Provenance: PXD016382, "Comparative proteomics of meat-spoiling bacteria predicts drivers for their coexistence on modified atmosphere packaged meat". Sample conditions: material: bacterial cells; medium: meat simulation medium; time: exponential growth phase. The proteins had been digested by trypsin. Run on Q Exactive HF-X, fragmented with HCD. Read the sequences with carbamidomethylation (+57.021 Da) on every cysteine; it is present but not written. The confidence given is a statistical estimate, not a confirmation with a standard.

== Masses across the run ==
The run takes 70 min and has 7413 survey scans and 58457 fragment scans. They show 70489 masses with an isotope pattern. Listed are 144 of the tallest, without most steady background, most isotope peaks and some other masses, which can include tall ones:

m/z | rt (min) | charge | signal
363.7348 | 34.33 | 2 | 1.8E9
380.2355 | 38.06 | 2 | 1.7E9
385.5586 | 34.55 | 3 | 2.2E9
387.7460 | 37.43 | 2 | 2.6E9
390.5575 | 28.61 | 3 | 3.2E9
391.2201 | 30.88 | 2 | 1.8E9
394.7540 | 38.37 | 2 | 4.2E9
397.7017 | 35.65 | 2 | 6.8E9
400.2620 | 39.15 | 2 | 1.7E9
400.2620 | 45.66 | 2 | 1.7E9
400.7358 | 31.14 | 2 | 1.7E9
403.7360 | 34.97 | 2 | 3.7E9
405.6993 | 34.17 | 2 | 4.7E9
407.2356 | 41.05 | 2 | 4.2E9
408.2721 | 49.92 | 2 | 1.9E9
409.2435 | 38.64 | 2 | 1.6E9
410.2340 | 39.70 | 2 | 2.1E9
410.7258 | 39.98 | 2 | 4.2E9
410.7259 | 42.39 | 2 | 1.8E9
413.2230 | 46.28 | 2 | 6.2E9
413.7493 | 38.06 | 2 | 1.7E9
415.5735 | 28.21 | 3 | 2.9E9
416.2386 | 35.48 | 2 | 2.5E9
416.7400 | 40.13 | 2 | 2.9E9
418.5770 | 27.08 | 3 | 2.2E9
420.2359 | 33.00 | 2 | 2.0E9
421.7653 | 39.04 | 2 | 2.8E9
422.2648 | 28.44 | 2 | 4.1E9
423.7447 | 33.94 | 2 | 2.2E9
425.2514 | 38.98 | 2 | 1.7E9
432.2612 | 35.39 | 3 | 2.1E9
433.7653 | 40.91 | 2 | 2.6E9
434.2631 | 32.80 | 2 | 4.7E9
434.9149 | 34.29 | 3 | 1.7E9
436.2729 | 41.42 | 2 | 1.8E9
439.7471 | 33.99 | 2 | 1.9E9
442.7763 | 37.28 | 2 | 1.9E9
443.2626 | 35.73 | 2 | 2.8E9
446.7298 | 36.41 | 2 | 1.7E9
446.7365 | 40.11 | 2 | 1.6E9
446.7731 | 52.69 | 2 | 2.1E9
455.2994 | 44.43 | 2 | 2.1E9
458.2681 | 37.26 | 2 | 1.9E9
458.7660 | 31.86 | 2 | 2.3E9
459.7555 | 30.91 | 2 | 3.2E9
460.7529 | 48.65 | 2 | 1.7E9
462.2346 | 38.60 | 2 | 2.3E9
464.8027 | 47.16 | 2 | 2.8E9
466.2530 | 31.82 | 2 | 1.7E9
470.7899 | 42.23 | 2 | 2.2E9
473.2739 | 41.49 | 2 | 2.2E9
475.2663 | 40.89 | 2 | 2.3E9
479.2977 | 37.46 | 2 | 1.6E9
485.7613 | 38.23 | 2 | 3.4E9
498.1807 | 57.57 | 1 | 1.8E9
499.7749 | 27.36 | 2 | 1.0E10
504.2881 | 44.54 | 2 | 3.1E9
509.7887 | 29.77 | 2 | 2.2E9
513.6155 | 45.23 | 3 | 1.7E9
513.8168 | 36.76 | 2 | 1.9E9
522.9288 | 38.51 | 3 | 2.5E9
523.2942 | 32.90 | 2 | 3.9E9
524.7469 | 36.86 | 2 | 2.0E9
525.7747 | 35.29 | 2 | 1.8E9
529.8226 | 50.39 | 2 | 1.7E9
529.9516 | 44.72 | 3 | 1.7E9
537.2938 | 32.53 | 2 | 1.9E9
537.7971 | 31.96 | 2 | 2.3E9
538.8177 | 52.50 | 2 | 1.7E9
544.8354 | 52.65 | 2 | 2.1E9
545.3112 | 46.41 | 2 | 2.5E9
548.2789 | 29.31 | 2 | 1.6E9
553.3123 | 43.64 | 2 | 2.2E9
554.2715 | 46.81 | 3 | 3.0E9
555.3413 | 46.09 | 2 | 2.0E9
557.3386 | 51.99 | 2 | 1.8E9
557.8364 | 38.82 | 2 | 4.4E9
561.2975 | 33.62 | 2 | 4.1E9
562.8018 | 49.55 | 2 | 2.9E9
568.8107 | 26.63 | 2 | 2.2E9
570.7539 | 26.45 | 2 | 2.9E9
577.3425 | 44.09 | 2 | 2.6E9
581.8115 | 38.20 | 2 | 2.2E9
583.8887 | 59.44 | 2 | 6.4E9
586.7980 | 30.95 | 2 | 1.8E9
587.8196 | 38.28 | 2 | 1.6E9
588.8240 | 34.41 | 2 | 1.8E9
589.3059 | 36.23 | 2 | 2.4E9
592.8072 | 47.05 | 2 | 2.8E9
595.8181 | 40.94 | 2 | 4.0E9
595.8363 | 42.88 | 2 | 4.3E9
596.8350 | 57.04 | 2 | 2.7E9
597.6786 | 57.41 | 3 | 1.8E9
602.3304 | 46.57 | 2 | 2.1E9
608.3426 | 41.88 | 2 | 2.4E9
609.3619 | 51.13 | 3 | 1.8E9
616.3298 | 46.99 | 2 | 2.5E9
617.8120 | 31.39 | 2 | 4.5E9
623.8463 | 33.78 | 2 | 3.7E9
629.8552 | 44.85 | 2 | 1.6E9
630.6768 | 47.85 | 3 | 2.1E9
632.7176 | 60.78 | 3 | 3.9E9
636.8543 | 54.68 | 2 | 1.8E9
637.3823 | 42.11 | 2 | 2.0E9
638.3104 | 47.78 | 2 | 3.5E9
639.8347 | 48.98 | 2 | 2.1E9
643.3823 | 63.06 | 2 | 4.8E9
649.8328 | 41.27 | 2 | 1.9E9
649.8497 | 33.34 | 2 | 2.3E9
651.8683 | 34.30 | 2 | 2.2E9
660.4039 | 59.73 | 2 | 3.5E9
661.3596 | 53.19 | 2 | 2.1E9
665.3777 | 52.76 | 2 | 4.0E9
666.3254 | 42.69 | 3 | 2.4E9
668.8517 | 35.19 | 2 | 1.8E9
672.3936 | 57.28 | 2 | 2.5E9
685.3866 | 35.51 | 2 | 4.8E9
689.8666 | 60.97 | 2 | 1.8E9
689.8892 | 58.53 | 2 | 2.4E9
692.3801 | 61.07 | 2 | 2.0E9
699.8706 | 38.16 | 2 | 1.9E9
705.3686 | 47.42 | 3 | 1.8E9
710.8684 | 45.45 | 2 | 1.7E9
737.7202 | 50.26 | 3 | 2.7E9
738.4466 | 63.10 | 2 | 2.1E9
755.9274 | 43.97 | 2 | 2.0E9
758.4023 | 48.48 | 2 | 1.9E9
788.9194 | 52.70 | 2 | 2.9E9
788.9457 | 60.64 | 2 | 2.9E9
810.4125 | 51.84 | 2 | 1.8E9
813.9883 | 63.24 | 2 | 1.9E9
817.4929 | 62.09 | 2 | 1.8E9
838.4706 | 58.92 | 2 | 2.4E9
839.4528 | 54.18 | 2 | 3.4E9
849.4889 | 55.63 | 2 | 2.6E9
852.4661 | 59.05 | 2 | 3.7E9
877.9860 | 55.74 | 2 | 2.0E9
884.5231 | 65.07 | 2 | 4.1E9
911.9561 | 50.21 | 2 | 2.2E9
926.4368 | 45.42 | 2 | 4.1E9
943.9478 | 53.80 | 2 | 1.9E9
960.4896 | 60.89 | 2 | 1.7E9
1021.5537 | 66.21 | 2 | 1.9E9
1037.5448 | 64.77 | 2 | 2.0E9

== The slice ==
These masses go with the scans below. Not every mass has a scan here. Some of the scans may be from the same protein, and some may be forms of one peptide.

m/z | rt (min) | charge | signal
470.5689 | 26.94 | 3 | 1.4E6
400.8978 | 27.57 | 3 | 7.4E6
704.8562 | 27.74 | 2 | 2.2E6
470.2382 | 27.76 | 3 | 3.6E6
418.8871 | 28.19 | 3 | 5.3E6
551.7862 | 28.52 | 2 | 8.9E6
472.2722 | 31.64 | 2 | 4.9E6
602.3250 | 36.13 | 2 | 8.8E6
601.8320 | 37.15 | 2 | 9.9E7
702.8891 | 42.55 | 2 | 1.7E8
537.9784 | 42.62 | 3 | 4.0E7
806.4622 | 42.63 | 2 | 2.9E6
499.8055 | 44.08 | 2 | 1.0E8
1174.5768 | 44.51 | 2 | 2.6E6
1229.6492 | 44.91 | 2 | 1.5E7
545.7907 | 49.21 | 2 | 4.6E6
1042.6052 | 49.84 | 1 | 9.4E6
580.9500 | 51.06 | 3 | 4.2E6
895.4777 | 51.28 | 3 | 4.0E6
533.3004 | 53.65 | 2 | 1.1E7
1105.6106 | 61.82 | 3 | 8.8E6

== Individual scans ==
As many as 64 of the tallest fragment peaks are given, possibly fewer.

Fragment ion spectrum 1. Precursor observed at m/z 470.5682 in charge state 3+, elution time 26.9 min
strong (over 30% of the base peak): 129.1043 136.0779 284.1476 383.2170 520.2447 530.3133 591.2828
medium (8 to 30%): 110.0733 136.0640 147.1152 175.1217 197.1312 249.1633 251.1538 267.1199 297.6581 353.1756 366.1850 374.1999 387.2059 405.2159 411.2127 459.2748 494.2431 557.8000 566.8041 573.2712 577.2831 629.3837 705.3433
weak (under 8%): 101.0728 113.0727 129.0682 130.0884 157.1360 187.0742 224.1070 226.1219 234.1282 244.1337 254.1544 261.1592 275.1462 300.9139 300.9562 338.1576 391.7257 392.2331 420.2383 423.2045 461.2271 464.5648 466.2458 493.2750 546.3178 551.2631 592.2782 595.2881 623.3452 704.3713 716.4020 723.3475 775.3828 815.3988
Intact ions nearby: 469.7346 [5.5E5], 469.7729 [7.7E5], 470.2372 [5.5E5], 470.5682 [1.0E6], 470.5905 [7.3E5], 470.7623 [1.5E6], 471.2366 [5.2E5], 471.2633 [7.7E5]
Possible sequences:
1) LHDGATQ(-nh3)LADGSNK | 70%
2) another sequence or form | 30%
Peaks accounted for: 110.0733 is immonium H, 129.1043 is y1-H2O, 130.0884 is y1-NH3, 147.1152 is y1, 244.1337 is y2-NH3, 251.1538 is b2, 261.1592 is y2, 366.1850 is b3, 387.2059 is y4-H2O, 405.2159 is y4, 423.2045 is b4, 464.5648 is p-H2O^3, 466.2458 is a5, 494.2431 is b5, 520.2447 is y5, 573.2712 is y6-H2O, 577.2831 is b6-H2O, 591.2828 is y6, 595.2881 is b6, 704.3713 is y7, 705.3433 is p^2, 815.3988 is y8

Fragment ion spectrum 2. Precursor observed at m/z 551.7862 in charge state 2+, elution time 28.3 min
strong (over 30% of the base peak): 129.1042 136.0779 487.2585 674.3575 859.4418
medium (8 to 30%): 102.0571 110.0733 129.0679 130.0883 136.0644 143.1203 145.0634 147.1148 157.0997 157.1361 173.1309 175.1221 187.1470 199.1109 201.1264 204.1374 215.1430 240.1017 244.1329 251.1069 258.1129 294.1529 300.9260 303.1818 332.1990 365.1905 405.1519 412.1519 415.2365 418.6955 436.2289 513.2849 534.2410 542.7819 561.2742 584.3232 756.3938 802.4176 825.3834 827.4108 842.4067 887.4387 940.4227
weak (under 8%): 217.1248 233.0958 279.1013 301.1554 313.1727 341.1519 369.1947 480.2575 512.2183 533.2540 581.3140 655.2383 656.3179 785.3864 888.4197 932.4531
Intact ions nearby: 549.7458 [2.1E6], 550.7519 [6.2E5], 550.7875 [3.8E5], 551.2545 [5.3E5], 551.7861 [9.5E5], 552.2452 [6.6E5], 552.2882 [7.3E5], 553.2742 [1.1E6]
Possible sequences:
1) SGVGQLNDGAGK | 99%
Peaks accounted for: 129.1042 is y1-H2O, 130.0883 is y1-NH3, 145.0634 is b2, 147.1148 is y1, 204.1374 is y2, 244.1329 is b3, 301.1554 is b4, 332.1990 is y4, 542.7819 is p-H2O^2, 561.2742 is y6, 674.3575 is y7, 785.3864 is y8-NH3, 802.4176 is y8, 842.4067 is y9-NH3, 859.4418 is y9

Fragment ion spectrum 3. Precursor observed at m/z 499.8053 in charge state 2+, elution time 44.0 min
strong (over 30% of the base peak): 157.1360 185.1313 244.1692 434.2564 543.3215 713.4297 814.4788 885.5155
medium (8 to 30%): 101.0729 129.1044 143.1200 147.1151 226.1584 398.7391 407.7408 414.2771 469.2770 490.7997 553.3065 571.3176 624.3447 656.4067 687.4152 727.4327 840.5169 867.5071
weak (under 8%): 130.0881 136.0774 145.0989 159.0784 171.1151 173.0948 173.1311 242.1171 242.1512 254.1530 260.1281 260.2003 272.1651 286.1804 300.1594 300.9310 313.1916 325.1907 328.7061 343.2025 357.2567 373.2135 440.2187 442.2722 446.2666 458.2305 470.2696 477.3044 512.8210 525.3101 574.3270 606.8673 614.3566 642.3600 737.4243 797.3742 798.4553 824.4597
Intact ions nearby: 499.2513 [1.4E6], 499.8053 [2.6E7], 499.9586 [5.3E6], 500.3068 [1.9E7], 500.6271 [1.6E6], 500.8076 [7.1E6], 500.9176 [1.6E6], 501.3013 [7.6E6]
Possible sequences:
1) IATGLEGLPK | 99%
Peaks accounted for: 129.1044 is y1-H2O, 130.0881 is y1-NH3, 143.1200 is GL-CO internal, 145.0989 is AT-CO internal, 147.1151 is y1, 157.1360 is a2, 159.0784 is TG internal, 171.1151 is GL internal, 173.0948 is AT internal, 185.1313 is b2, 226.1584 is y2-H2O, 244.1692 is y2, 272.1651 is y5^2, 286.1804 is b3, 300.1594 is GLE internal, 325.1907 is b4-H2O, 328.7061 is y6^2, 343.2025 is b4, 357.2567 is y3, 398.7391 is y8-H2O^2, 407.7408 is y8^2, 414.2771 is y4, 434.2564 is y9-H2O^2, 490.7997 is p-H2O^2, 525.3101 is y5-H2O, 543.3215 is y5, 614.3566 is a7, 624.3447 is b7-H2O, 642.3600 is b7, 656.4067 is y6, 713.4297 is y7, 737.4243 is b8-H2O, 814.4788 is y8, 867.5071 is y9-H2O, 885.5155 is y9
Probably mixed in: ALQLQADLK/2 at m/z 500.30, with 260.2003 is y2, 313.1916 is b3, 446.2666 is y4, 574.3270 is y5, 687.4152 is y6

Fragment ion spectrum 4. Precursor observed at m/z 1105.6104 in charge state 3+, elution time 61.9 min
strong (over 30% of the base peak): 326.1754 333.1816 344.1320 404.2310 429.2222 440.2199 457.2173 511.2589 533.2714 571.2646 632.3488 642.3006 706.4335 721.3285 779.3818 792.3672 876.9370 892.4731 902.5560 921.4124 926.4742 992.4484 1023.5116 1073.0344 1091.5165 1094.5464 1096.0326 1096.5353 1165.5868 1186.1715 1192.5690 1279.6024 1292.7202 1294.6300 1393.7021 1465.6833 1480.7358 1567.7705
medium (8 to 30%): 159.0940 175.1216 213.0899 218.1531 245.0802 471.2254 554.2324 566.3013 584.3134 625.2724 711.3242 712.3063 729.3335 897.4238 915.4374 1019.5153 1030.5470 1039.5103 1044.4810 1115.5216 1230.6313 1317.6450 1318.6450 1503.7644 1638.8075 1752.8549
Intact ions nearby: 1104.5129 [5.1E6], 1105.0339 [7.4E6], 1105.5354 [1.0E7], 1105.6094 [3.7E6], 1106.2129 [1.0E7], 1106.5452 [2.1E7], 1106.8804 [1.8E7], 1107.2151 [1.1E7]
Possible sequences:
1) ATQTSLQNVATQLSAAQTALGQLDTLKENVAK as its M+1 isotope | 45%
2) another sequence or form | 55%
Peaks accounted for: 218.1531 is y2, 471.2254 is b5-H2O, 584.3134 is b6-H2O, 926.4742 is b9-NH3, 1292.7202 is y25^2

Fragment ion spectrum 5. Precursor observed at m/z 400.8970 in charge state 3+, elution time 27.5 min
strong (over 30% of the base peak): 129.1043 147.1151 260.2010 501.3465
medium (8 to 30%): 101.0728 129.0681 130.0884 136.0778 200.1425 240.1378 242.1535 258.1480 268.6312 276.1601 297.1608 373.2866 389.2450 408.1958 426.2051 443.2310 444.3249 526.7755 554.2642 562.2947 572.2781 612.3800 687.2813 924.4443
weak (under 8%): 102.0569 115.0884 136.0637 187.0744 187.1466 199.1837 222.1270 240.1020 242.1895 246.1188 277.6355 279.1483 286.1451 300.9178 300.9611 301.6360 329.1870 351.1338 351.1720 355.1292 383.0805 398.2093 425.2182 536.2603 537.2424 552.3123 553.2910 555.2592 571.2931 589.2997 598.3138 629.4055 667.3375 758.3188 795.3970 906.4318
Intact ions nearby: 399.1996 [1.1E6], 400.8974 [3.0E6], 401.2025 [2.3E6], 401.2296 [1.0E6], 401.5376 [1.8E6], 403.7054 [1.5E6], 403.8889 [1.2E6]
Possible sequences:
1) EKGEQQGALLK | 99%
Peaks accounted for: 101.0728 is immonium Q, 102.0569 is a1, 129.0681 is GA internal, 129.1043 is y1-H2O, 130.0884 is y1-NH3, 147.1151 is y1, 187.0744 is GE internal, 187.1466 is y3^2, 240.1378 is b2-H2O, 242.1535 is GAL internal, 242.1895 is y2-H2O, 258.1480 is b2, 260.2010 is y2, 277.6355 is b5-H2O^2, 297.1608 is b3-H2O, 373.2866 is y3, 426.2051 is b4-H2O, 443.2310 is KGEQ internal, 444.3249 is y4, 501.3465 is y5, 554.2642 is b5-H2O, 572.2781 is b5, 612.3800 is y6-NH3, 629.4055 is y6

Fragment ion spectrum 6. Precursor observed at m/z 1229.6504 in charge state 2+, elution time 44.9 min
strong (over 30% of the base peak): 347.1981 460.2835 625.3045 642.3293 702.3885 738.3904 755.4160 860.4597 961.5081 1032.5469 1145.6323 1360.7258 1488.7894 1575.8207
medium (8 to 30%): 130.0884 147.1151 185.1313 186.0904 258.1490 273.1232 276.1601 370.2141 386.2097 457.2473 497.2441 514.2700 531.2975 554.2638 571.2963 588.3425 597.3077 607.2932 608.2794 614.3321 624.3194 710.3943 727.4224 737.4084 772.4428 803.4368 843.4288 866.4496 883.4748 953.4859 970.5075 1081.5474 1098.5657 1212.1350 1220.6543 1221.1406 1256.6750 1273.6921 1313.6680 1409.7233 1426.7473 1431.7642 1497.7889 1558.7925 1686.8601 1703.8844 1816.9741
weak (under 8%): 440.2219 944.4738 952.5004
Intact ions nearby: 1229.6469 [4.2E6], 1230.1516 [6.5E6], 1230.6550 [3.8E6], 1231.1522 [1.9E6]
Possible sequences:
1) LAANSGQLQSGASQLATGTNQLAEK | 99%
Peaks accounted for: 130.0884 is y1-NH3, 147.1151 is y1, 185.1313 is b2, 186.0904 is AN internal, 258.1490 is y2-H2O, 273.1232 is ANS internal, 276.1601 is y2, 347.1981 is y3, 370.2141 is b4, 386.2097 is SGQL internal, 440.2219 is b5-NH3, 457.2473 is b5, 460.2835 is y4, 497.2441 is b6-NH3, 514.2700 is b6, 588.3425 is y5, 614.3321 is a7, 624.3194 is b7-H2O, 625.3045 is b7-NH3, 642.3293 is b7, 702.3885 is y6, 727.4224 is a8, 737.4084 is b8-H2O, 738.3904 is b8-NH3, 755.4160 is b8, 803.4368 is y7, 843.4288 is y8-NH3, 860.4597 is y8, 866.4496 is b9-NH3, 883.4748 is b9, 944.4738 is y9-NH3, 952.5004 is b10-H2O, 953.4859 is b10-NH3, 961.5081 is y9, 970.5075 is b10, 1032.5469 is y10, 1081.5474 is b12-NH3, 1098.5657 is b12, 1145.6323 is y11, 1220.6543 is p-H2O^2, 1221.1406 is p-NH3^2, 1256.6750 is y12-NH3, 1273.6921 is y12, 1313.6680 is b14, 1360.7258 is y13, 1409.7233 is b15-NH3, 1426.7473 is b15, 1431.7642 is y14, 1488.7894 is y15, 1497.7889 is b16, 1558.7925 is y16-NH3, 1575.8207 is y16, 1686.8601 is y17-NH3, 1703.8844 is y17, 1816.9741 is y18

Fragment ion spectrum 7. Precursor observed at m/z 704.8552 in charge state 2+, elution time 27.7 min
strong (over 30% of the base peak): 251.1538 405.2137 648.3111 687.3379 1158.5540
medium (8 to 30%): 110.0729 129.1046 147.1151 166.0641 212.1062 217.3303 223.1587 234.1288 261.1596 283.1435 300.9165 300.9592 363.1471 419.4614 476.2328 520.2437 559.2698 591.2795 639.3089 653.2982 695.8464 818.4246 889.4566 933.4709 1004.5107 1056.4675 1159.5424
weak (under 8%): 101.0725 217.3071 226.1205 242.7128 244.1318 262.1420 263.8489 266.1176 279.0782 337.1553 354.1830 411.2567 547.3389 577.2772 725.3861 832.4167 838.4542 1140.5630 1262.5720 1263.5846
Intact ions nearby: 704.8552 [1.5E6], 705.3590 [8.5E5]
Possible sequences:
1) LHD(-h2o)GATQLADGSNK | 85%
2) another sequence or form | 15%
Peaks accounted for: 101.0725 is immonium Q, 110.0729 is immonium H, 129.1046 is y1-H2O, 147.1151 is y1, 223.1587 is a2, 244.1318 is y2-NH3, 251.1538 is b2, 261.1596 is y2, 363.1471 is HD(-h2o)GA internal, 405.2137 is y4, 476.2328 is b5, 520.2437 is y5, 559.2698 is b6-H2O, 577.2772 is b6, 591.2795 is y6, 639.3089 is y13-H2O^2, 648.3111 is y13^2, 687.3379 is y7-NH3, 695.8464 is p-H2O^2, 818.4246 is b8, 832.4167 is y8, 889.4566 is b9, 933.4709 is y9, 1004.5107 is y10, 1140.5630 is y12-H2O, 1158.5540 is y12, 1262.5720 is b13, 1263.5846 is b13 13C

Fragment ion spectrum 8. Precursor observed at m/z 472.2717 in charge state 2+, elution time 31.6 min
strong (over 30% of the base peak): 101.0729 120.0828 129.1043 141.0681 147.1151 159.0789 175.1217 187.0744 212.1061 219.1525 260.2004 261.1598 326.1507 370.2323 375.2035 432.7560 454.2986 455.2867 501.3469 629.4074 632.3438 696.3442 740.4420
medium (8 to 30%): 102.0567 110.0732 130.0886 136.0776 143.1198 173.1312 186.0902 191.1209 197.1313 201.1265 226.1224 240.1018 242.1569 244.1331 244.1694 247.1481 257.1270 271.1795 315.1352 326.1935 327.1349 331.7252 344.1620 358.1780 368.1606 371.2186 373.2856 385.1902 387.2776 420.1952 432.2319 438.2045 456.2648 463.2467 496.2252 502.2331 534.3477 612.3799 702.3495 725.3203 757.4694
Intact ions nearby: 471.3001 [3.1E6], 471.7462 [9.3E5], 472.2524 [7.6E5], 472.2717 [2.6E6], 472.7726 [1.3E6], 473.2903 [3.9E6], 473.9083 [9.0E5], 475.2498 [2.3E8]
Compared with scan 5, this peptide measures about 257.14 Da lighter. Shared peaks include that scan's y1, y2, y3, y5 and y6. Shifted by that mass: scan 5's b5 to 315.1352 (b3 here).
Possible sequences:
1) GEQQGALLK | 99%
Peaks accounted for: 101.0729 is immonium Q, 102.0567 is immonium E, 129.1043 is y1-H2O, 130.0886 is y1-NH3, 147.1151 is y1, 159.0789 is a2, 187.0744 is b2, 257.1270 is QGA internal, 260.2004 is y2, 315.1352 is b3, 373.2856 is y3, 385.1902 is QQGA internal, 501.3469 is y5, 612.3799 is y6-NH3, 629.4074 is y6, 740.4420 is y7-NH3, 757.4694 is y7

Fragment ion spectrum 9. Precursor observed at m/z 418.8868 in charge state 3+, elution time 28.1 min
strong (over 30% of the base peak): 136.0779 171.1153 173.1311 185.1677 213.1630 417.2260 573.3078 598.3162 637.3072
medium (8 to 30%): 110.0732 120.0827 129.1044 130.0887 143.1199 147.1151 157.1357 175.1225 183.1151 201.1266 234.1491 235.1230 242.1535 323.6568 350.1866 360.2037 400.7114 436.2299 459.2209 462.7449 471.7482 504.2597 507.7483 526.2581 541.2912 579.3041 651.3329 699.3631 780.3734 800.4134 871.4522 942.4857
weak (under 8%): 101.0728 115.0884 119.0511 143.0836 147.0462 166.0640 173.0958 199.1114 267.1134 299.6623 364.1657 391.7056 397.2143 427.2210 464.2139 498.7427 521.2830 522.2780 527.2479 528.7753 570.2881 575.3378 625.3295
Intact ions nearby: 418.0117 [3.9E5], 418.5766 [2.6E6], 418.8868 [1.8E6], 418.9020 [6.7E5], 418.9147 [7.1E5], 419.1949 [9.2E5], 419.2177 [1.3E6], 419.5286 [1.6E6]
Possible sequences:
1) PTDLNHTEISK | 55%
2) another sequence or form | 45%
Peaks accounted for: 110.0732 is immonium H, 129.1044 is y1-H2O, 130.0887 is y1-NH3, 147.1151 is y1, 171.1153 is a2, 199.1114 is b2, 234.1491 is y2, 427.2210 is b4, 528.7753 is y9^2, 579.3041 is y10^2

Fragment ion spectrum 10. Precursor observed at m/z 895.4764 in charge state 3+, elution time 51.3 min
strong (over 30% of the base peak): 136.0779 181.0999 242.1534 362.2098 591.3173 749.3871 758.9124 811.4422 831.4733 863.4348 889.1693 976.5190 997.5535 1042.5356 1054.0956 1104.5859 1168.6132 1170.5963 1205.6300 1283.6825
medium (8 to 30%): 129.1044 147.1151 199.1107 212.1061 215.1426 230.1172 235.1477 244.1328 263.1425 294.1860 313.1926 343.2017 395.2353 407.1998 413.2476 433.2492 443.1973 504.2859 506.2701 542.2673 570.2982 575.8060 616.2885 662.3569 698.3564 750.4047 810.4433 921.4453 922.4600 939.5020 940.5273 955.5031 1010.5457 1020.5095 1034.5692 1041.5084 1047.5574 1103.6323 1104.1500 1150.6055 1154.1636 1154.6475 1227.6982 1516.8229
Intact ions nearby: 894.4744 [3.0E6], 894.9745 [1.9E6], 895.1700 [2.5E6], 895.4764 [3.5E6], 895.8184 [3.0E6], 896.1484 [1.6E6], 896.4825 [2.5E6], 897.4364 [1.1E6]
Possible sequences:
1) LQAGAEQLQASAPTLTGAINSASAASQK | 99%
Peaks accounted for: 129.1044 is y1-H2O, 147.1151 is y1, 181.0999 is PT-H2O internal, 199.1107 is PT internal, 212.1061 is ASA-H2O internal, 215.1426 is TL internal, 230.1172 is ASA internal, 242.1534 is b2, 244.1328 is y5-NH3^2, 313.1926 is b3, 343.2017 is LTGA internal, 362.2098 is y3, 413.2476 is PTLT internal, 433.2492 is y4, 504.2859 is y5, 570.2982 is b6, 591.3173 is y6, 662.3569 is y7, 698.3564 is b7, 749.3871 is y8, 750.4047 is y16-NH3^2, 758.9124 is y16^2, 811.4422 is b8, 863.4348 is y9, 939.5020 is b9, 976.5190 is y10, 1010.5457 is b10, 1047.5574 is y11, 1104.5859 is y12, 1150.6055 is b12-H2O, 1168.6132 is b12, 1205.6300 is y13, 1516.8229 is y16

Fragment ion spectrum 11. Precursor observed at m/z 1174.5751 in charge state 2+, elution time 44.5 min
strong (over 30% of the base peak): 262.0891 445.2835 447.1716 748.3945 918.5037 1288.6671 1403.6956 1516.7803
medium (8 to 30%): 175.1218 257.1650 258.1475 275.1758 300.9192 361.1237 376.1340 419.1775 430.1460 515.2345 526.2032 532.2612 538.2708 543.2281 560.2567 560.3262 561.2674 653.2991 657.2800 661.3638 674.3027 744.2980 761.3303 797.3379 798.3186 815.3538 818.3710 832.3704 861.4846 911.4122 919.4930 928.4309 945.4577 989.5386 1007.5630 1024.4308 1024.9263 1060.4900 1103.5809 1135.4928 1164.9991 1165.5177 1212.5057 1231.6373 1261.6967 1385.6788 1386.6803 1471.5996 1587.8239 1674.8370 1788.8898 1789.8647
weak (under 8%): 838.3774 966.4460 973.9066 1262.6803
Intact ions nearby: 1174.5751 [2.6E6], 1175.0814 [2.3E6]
Possible sequences:
1) NM(ox)NALNSALN(deam)GQNAGISTDGIQK | 99%
Peaks accounted for: 257.1650 is y2-H2O, 258.1475 is y2-NH3, 262.0891 is b2, 275.1758 is y2, 376.1340 is b3, 419.1775 is a4, 430.1460 is b4-NH3, 445.2835 is y4, 447.1716 is b4, 532.2612 is a5, 543.2281 is b5-NH3, 560.2567 is b5, 657.2800 is b6-NH3, 661.3638 is y6, 674.3027 is b6, 748.3945 is y7, 761.3303 is b7, 815.3538 is b8-NH3, 832.3704 is b8, 861.4846 is y8, 918.5037 is y9, 928.4309 is b9-NH3, 945.4577 is b9, 989.5386 is y10, 1060.4900 is b10, 1103.5809 is y11, 1231.6373 is y12, 1288.6671 is y13, 1385.6788 is y14-H2O, 1386.6803 is y14-NH3, 1403.6956 is y14, 1516.7803 is y15, 1587.8239 is y16, 1674.8370 is y17, 1788.8898 is y18

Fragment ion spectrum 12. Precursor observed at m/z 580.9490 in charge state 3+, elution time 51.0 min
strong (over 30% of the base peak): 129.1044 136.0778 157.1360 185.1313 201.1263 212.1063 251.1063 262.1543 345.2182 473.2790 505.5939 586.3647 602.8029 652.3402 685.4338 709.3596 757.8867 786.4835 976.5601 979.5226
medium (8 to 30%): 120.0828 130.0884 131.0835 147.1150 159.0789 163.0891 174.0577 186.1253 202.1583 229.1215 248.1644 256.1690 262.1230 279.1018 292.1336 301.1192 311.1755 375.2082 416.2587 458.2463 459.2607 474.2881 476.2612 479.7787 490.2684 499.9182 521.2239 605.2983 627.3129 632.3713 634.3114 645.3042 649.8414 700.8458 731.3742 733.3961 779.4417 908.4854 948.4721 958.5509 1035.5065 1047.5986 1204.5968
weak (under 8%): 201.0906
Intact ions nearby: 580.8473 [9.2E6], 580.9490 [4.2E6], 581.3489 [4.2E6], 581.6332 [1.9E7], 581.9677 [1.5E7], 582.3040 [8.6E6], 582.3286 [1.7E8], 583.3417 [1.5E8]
Possible sequences:
1) DYYSDQLEHLDLTK as its M+1 isotope | 50%
2) another sequence or form | 50%
Peaks accounted for: 129.1044 is y1-H2O, 130.0884 is y1-NH3, 136.0778 is immonium Y, 147.1150 is y1, 248.1644 is y2, 251.1063 is a2, 279.1018 is b2, 649.8414 is y11^2, 731.3742 is y12^2

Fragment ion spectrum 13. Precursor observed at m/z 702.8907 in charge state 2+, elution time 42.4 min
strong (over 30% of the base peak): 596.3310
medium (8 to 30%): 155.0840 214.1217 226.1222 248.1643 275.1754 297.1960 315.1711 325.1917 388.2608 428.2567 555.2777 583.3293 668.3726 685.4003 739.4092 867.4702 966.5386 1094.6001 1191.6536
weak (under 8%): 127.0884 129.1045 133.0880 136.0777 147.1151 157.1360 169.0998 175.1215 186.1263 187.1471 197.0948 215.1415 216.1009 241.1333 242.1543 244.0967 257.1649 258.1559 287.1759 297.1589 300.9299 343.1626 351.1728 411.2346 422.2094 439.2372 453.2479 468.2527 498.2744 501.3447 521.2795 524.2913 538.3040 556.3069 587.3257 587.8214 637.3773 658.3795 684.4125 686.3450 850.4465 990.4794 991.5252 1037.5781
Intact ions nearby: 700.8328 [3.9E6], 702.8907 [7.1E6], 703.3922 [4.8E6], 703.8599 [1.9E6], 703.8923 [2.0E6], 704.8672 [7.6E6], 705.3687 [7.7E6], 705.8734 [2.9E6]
Possible sequences:
1) VNPGAVQAISGYTK | 99%
Peaks accounted for: 127.0884 is PG-CO internal, 129.1045 is y1-H2O, 136.0777 is immonium Y, 147.1151 is y1, 155.0840 is PG internal, 186.1263 is a2, 197.0948 is b2-NH3, 214.1217 is b2, 226.1222 is PGA internal, 248.1643 is y2, 325.1917 is PGAV internal, 351.1728 is b4-NH3, 411.2346 is y3, 422.2094 is b5-NH3, 439.2372 is b5, 468.2527 is y4, 521.2795 is b6-NH3, 524.2913 is PGAVQA internal, 538.3040 is b6, 587.3257 is y12-H2O^2, 587.8214 is y12-NH3^2, 596.3310 is y12^2, 668.3726 is y6, 739.4092 is y7, 850.4465 is y8-NH3, 867.4702 is y8, 966.5386 is y9, 1037.5781 is y10, 1094.6001 is y11, 1191.6536 is y12

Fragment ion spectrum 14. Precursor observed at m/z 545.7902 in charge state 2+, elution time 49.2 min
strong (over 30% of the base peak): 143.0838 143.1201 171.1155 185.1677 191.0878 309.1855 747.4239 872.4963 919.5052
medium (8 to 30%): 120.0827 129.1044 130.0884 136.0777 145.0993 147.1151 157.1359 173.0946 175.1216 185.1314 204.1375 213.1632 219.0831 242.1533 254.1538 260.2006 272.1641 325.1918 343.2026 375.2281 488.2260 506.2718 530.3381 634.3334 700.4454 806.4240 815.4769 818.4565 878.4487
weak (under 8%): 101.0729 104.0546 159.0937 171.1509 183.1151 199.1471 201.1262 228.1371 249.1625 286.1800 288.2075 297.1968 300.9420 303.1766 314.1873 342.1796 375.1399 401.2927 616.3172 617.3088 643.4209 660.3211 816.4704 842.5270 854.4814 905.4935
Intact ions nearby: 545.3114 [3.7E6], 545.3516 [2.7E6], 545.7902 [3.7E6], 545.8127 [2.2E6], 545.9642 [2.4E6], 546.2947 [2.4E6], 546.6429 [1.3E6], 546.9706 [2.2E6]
Possible sequences:
1) SMGDGLEIIR | 99%
Peaks accounted for: 104.0546 is immonium M, 175.1216 is y1, 191.0878 is a2, 219.0831 is b2, 288.2075 is y2, 401.2927 is y3, 530.3381 is y4, 643.4209 is y5, 700.4454 is y6, 815.4769 is y7, 854.4814 is y8-H2O, 872.4963 is y8
Probably mixed in: GITALQMDIK/2 at m/z 545.31, with 147.1151 is y1, 171.1155 is b2, 260.2006 is y2, 272.1641 is b3, 343.2026 is b4, 375.2281 is y3, 506.2718 is y4, 634.3334 is y5, 818.4565 is y7, 919.5052 is y8

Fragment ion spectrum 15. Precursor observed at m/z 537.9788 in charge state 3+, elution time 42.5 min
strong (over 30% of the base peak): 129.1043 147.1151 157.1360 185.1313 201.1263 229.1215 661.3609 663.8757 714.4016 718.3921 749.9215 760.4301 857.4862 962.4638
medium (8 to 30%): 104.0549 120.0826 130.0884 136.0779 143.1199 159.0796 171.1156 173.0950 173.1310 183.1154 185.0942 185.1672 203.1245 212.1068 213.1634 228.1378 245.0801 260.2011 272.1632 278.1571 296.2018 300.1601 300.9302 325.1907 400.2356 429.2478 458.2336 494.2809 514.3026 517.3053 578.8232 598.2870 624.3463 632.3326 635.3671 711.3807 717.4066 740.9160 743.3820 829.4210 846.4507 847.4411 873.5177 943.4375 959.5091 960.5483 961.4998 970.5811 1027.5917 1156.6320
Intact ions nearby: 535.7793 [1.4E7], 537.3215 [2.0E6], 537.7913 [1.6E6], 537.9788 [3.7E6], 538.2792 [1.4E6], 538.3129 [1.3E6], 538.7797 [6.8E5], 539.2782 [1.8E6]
Relative to scan 3, the neutral mass is about 613.32 Da heavier. Recurring here: scan 3's b2 and y1. Shifted by that mass, divided by the ion's charge: scan 3's y2 to 857.4862 (y7 here), y3 to 970.5811 (y8 here), y4 to 1027.5917 (y9 here), y5 to 1156.6320 (y10 here), y5^2 to 578.8232 (y10^2 here).
Possible sequences:
1) IATGLEGLPKDEQIK | 99%
Peaks accounted for: 129.1043 is y1-H2O, 130.0884 is y1-NH3, 143.1199 is GL-CO internal, 147.1151 is y1, 157.1360 is a2, 159.0796 is TG internal, 171.1156 is GL internal, 173.0950 is AT internal, 185.1313 is b2, 245.0801 is DE internal, 260.2011 is y2, 272.1632 is TGL internal, 300.1601 is GLE internal, 325.1907 is b4-H2O, 429.2478 is y7^2, 514.3026 is y9^2, 517.3053 is y4, 578.8232 is y10^2, 624.3463 is b7-H2O, 632.3326 is y5, 635.3671 is y11^2, 663.8757 is y12^2, 711.3807 is PKDEQI internal, 714.4016 is y13^2, 740.9160 is y14-H2O^2, 749.9215 is y14^2, 760.4301 is y6, 857.4862 is y7, 970.5811 is y8, 1027.5917 is y9, 1156.6320 is y10

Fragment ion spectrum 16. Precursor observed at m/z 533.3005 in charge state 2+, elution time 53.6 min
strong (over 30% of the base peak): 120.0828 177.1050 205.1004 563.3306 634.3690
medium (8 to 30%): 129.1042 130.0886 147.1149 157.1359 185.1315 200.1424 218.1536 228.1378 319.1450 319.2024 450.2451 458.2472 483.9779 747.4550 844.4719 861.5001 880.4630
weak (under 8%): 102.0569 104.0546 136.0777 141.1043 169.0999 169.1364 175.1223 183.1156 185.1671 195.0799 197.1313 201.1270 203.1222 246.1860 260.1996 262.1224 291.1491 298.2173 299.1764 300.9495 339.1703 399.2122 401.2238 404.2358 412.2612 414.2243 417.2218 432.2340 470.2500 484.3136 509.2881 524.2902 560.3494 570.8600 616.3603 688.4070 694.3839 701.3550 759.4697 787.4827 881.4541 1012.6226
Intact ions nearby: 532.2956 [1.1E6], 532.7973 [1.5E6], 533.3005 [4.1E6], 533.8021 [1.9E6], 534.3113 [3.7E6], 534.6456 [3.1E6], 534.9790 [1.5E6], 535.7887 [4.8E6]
Possible sequences:
1) GFNLALMTAK | 99%
Peaks accounted for: 104.0546 is immonium M, 120.0828 is immonium F, 129.1042 is y1-H2O, 130.0886 is y1-NH3, 147.1149 is y1, 157.1359 is LA-CO internal, 177.1050 is a2, 185.1315 is LA internal, 200.1424 is y2-H2O, 201.1270 is y2-NH3, 205.1004 is b2, 218.1536 is y2, 228.1378 is NL internal, 262.1224 is FN internal, 291.1491 is a3, 298.2173 is LAL internal, 299.1764 is NLA internal, 319.1450 is b3, 319.2024 is y3, 412.2612 is NLAL internal, 414.2243 is b4-H2O, 417.2218 is ALMT internal, 432.2340 is y4-H2O, 450.2451 is y4, 524.2902 is p-H2O^2, 563.3306 is y5, 616.3603 is y6-H2O, 634.3690 is y6, 747.4550 is y7, 844.4719 is y8-NH3, 861.5001 is y8

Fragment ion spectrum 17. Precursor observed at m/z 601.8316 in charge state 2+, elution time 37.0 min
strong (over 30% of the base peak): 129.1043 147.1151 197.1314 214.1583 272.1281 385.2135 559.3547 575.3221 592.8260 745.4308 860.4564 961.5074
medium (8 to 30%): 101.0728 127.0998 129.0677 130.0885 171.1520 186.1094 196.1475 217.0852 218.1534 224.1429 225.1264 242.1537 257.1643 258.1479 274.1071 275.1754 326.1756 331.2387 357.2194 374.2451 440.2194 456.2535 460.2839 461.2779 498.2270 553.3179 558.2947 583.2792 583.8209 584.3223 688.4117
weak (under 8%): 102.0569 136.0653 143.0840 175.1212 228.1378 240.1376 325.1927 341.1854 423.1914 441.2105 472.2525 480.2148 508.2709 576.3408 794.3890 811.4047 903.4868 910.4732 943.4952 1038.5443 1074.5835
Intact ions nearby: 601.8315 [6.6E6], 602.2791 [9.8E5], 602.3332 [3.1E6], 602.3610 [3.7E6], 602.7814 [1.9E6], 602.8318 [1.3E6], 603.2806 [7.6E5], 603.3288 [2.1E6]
Possible sequences:
1) QLTDGLNSVQK | 99%
Peaks accounted for: 101.0728 is a1, 129.1043 is y1-H2O, 130.0885 is y1-NH3, 147.1151 is y1, 214.1583 is a2, 217.0852 is TD internal, 224.1429 is b2-H2O, 225.1264 is b2-NH3, 228.1378 is LN internal, 242.1537 is b2, 257.1643 is y2-H2O, 258.1479 is y2-NH3, 274.1071 is TDG internal, 275.1754 is y2, 325.1927 is b3-H2O, 326.1756 is b3-NH3, 357.2194 is y3-NH3, 374.2451 is y3, 440.2194 is b4-H2O, 461.2779 is y4, 472.2525 is y9-H2O^2, 498.2270 is b5-NH3, 558.2947 is y5-NH3, 575.3221 is y5, 592.8260 is p-H2O^2, 688.4117 is y6, 745.4308 is y7, 811.4047 is b8-H2O, 860.4564 is y8, 910.4732 is b9-H2O, 943.4952 is y9-H2O, 961.5074 is y9, 1038.5443 is b10-H2O

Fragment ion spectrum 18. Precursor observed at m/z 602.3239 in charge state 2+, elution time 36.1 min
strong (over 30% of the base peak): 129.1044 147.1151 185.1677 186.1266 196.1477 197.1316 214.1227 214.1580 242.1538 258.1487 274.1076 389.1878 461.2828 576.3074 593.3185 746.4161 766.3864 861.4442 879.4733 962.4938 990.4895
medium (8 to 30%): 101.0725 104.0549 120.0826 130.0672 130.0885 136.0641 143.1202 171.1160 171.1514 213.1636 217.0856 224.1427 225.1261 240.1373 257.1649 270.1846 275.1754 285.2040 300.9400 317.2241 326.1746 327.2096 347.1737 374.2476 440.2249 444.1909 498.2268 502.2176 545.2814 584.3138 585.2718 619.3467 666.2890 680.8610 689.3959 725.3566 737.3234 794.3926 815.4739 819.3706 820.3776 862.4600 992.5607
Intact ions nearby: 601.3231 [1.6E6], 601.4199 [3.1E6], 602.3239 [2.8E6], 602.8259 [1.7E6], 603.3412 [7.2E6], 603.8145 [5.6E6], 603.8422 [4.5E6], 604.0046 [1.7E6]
Against scan 17, this peptide measures about 0.98 Da heavier. The peaks in common include that scan's b2, y1, y2, y3 and y4. Moved by the same mass: that scan's y5 to 576.3074, y6 to 689.3959, y7 to 746.4161, y8 to 861.4442, y9 to 962.4938.
Possible sequences:
1) QLTDGLN(deam)SVQK | 99%
Peaks accounted for: 101.0725 is a1, 129.1044 is y1-H2O, 130.0885 is y1-NH3, 147.1151 is y1, 214.1580 is a2, 224.1427 is b2-H2O, 225.1261 is b2-NH3, 242.1538 is b2, 257.1649 is y2-H2O, 258.1487 is y2-NH3, 274.1076 is TDG internal, 275.1754 is y2, 326.1746 is b3-NH3, 374.2476 is y3, 440.2249 is b4-H2O, 461.2828 is y4, 498.2268 is b5-NH3, 576.3074 is y5, 593.3185 is p-H2O^2, 689.3959 is y6, 725.3566 is b7-H2O, 746.4161 is y7, 861.4442 is y8, 962.4938 is y9

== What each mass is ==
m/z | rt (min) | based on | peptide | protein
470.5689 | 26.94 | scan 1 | LHDGATQ(-nh3)LADGSNK (uncertain) | DUF3533 domain-containing protein (A0A291C051), if the peptide is right
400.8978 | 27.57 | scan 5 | EKGEQQGALLK | DUF3533 domain-containing protein (A0A291C051)
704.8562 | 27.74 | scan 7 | LHD(-h2o)GATQLADGSNK | DUF3533 domain-containing protein (A0A291C051)
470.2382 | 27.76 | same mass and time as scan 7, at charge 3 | LHD(-h2o)GATQLADGSNK | DUF3533 domain-containing protein (A0A291C051)
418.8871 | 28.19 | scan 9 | PTDLNHTEISK (uncertain) | DUF3533 domain-containing protein (A0A291C051), if the peptide is right
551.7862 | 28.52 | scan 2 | SGVGQLNDGAGK | DUF3533 domain-containing protein (A0A291C051)
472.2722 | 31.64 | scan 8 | GEQQGALLK | DUF3533 domain-containing protein (A0A291C051)
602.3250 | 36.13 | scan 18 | QLTDGLN(deam)SVQK | DUF3533 domain-containing protein (A0A291C051)
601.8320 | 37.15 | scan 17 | QLTDGLNSVQK | DUF3533 domain-containing protein (A0A291C051)
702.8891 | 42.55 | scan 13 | VNPGAVQAISGYTK | DUF3533 domain-containing protein (A0A291C051)
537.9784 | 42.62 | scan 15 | IATGLEGLPKDEQIK | DUF3533 domain-containing protein (A0A291C051)
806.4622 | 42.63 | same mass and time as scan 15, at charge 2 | IATGLEGLPKDEQIK | DUF3533 domain-containing protein (A0A291C051)
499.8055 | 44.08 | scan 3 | IATGLEGLPK | DUF3533 domain-containing protein (A0A291C051)
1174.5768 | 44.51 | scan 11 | NM(ox)NALNSALN(deam)GQNAGISTDGIQK | DUF3533 domain-containing protein (A0A291C051)
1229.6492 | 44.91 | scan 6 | LAANSGQLQSGASQLATGTNQLAEK | DUF3533 domain-containing protein (A0A291C051)
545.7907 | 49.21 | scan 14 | SMGDGLEIIR | hydroxyethylthiazole kinase (A0A2X0RWJ1)
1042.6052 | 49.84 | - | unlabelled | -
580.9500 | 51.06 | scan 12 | DYYSDQLEHLDLTK as its M+1 isotope (only a guess) | hydroxyethylthiazole kinase (A0A2X0RWJ1), if the peptide is right
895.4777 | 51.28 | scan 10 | LQAGAEQLQASAPTLTGAINSASAASQK | DUF3533 domain-containing protein (A0A291C051)
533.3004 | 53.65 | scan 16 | GFNLALMTAK | hydroxyethylthiazole kinase (A0A2X0RWJ1)
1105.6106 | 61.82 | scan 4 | ATQTSLQNVATQLSAAQTALGQLDTLKENVAK as its M+1 isotope (only a guess) | DUF3533 domain-containing protein (A0A291C051), if the peptide is right

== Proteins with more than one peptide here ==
- Scans 2, 3, 5, 6, 7, 8, 10, 11, 13, 15, 17 and 18: 11 peptides of DUF3533 domain-containing protein (CNY62_10270, A0A291C051). These scans cover residues 359-407, 459-469, 509-522, 548-575, 632-656 and 662-687 of its 939 residues. Scans 1, 4 and 9 may belong here too.
- Scans 14 and 16: 2 peptides of hydroxyethylthiazole kinase (BTBSAS_10272, A0A2X0RWJ1). These scans cover residues 123-132 and 174-183 of its 203 residues. Scan 12 may belong here too.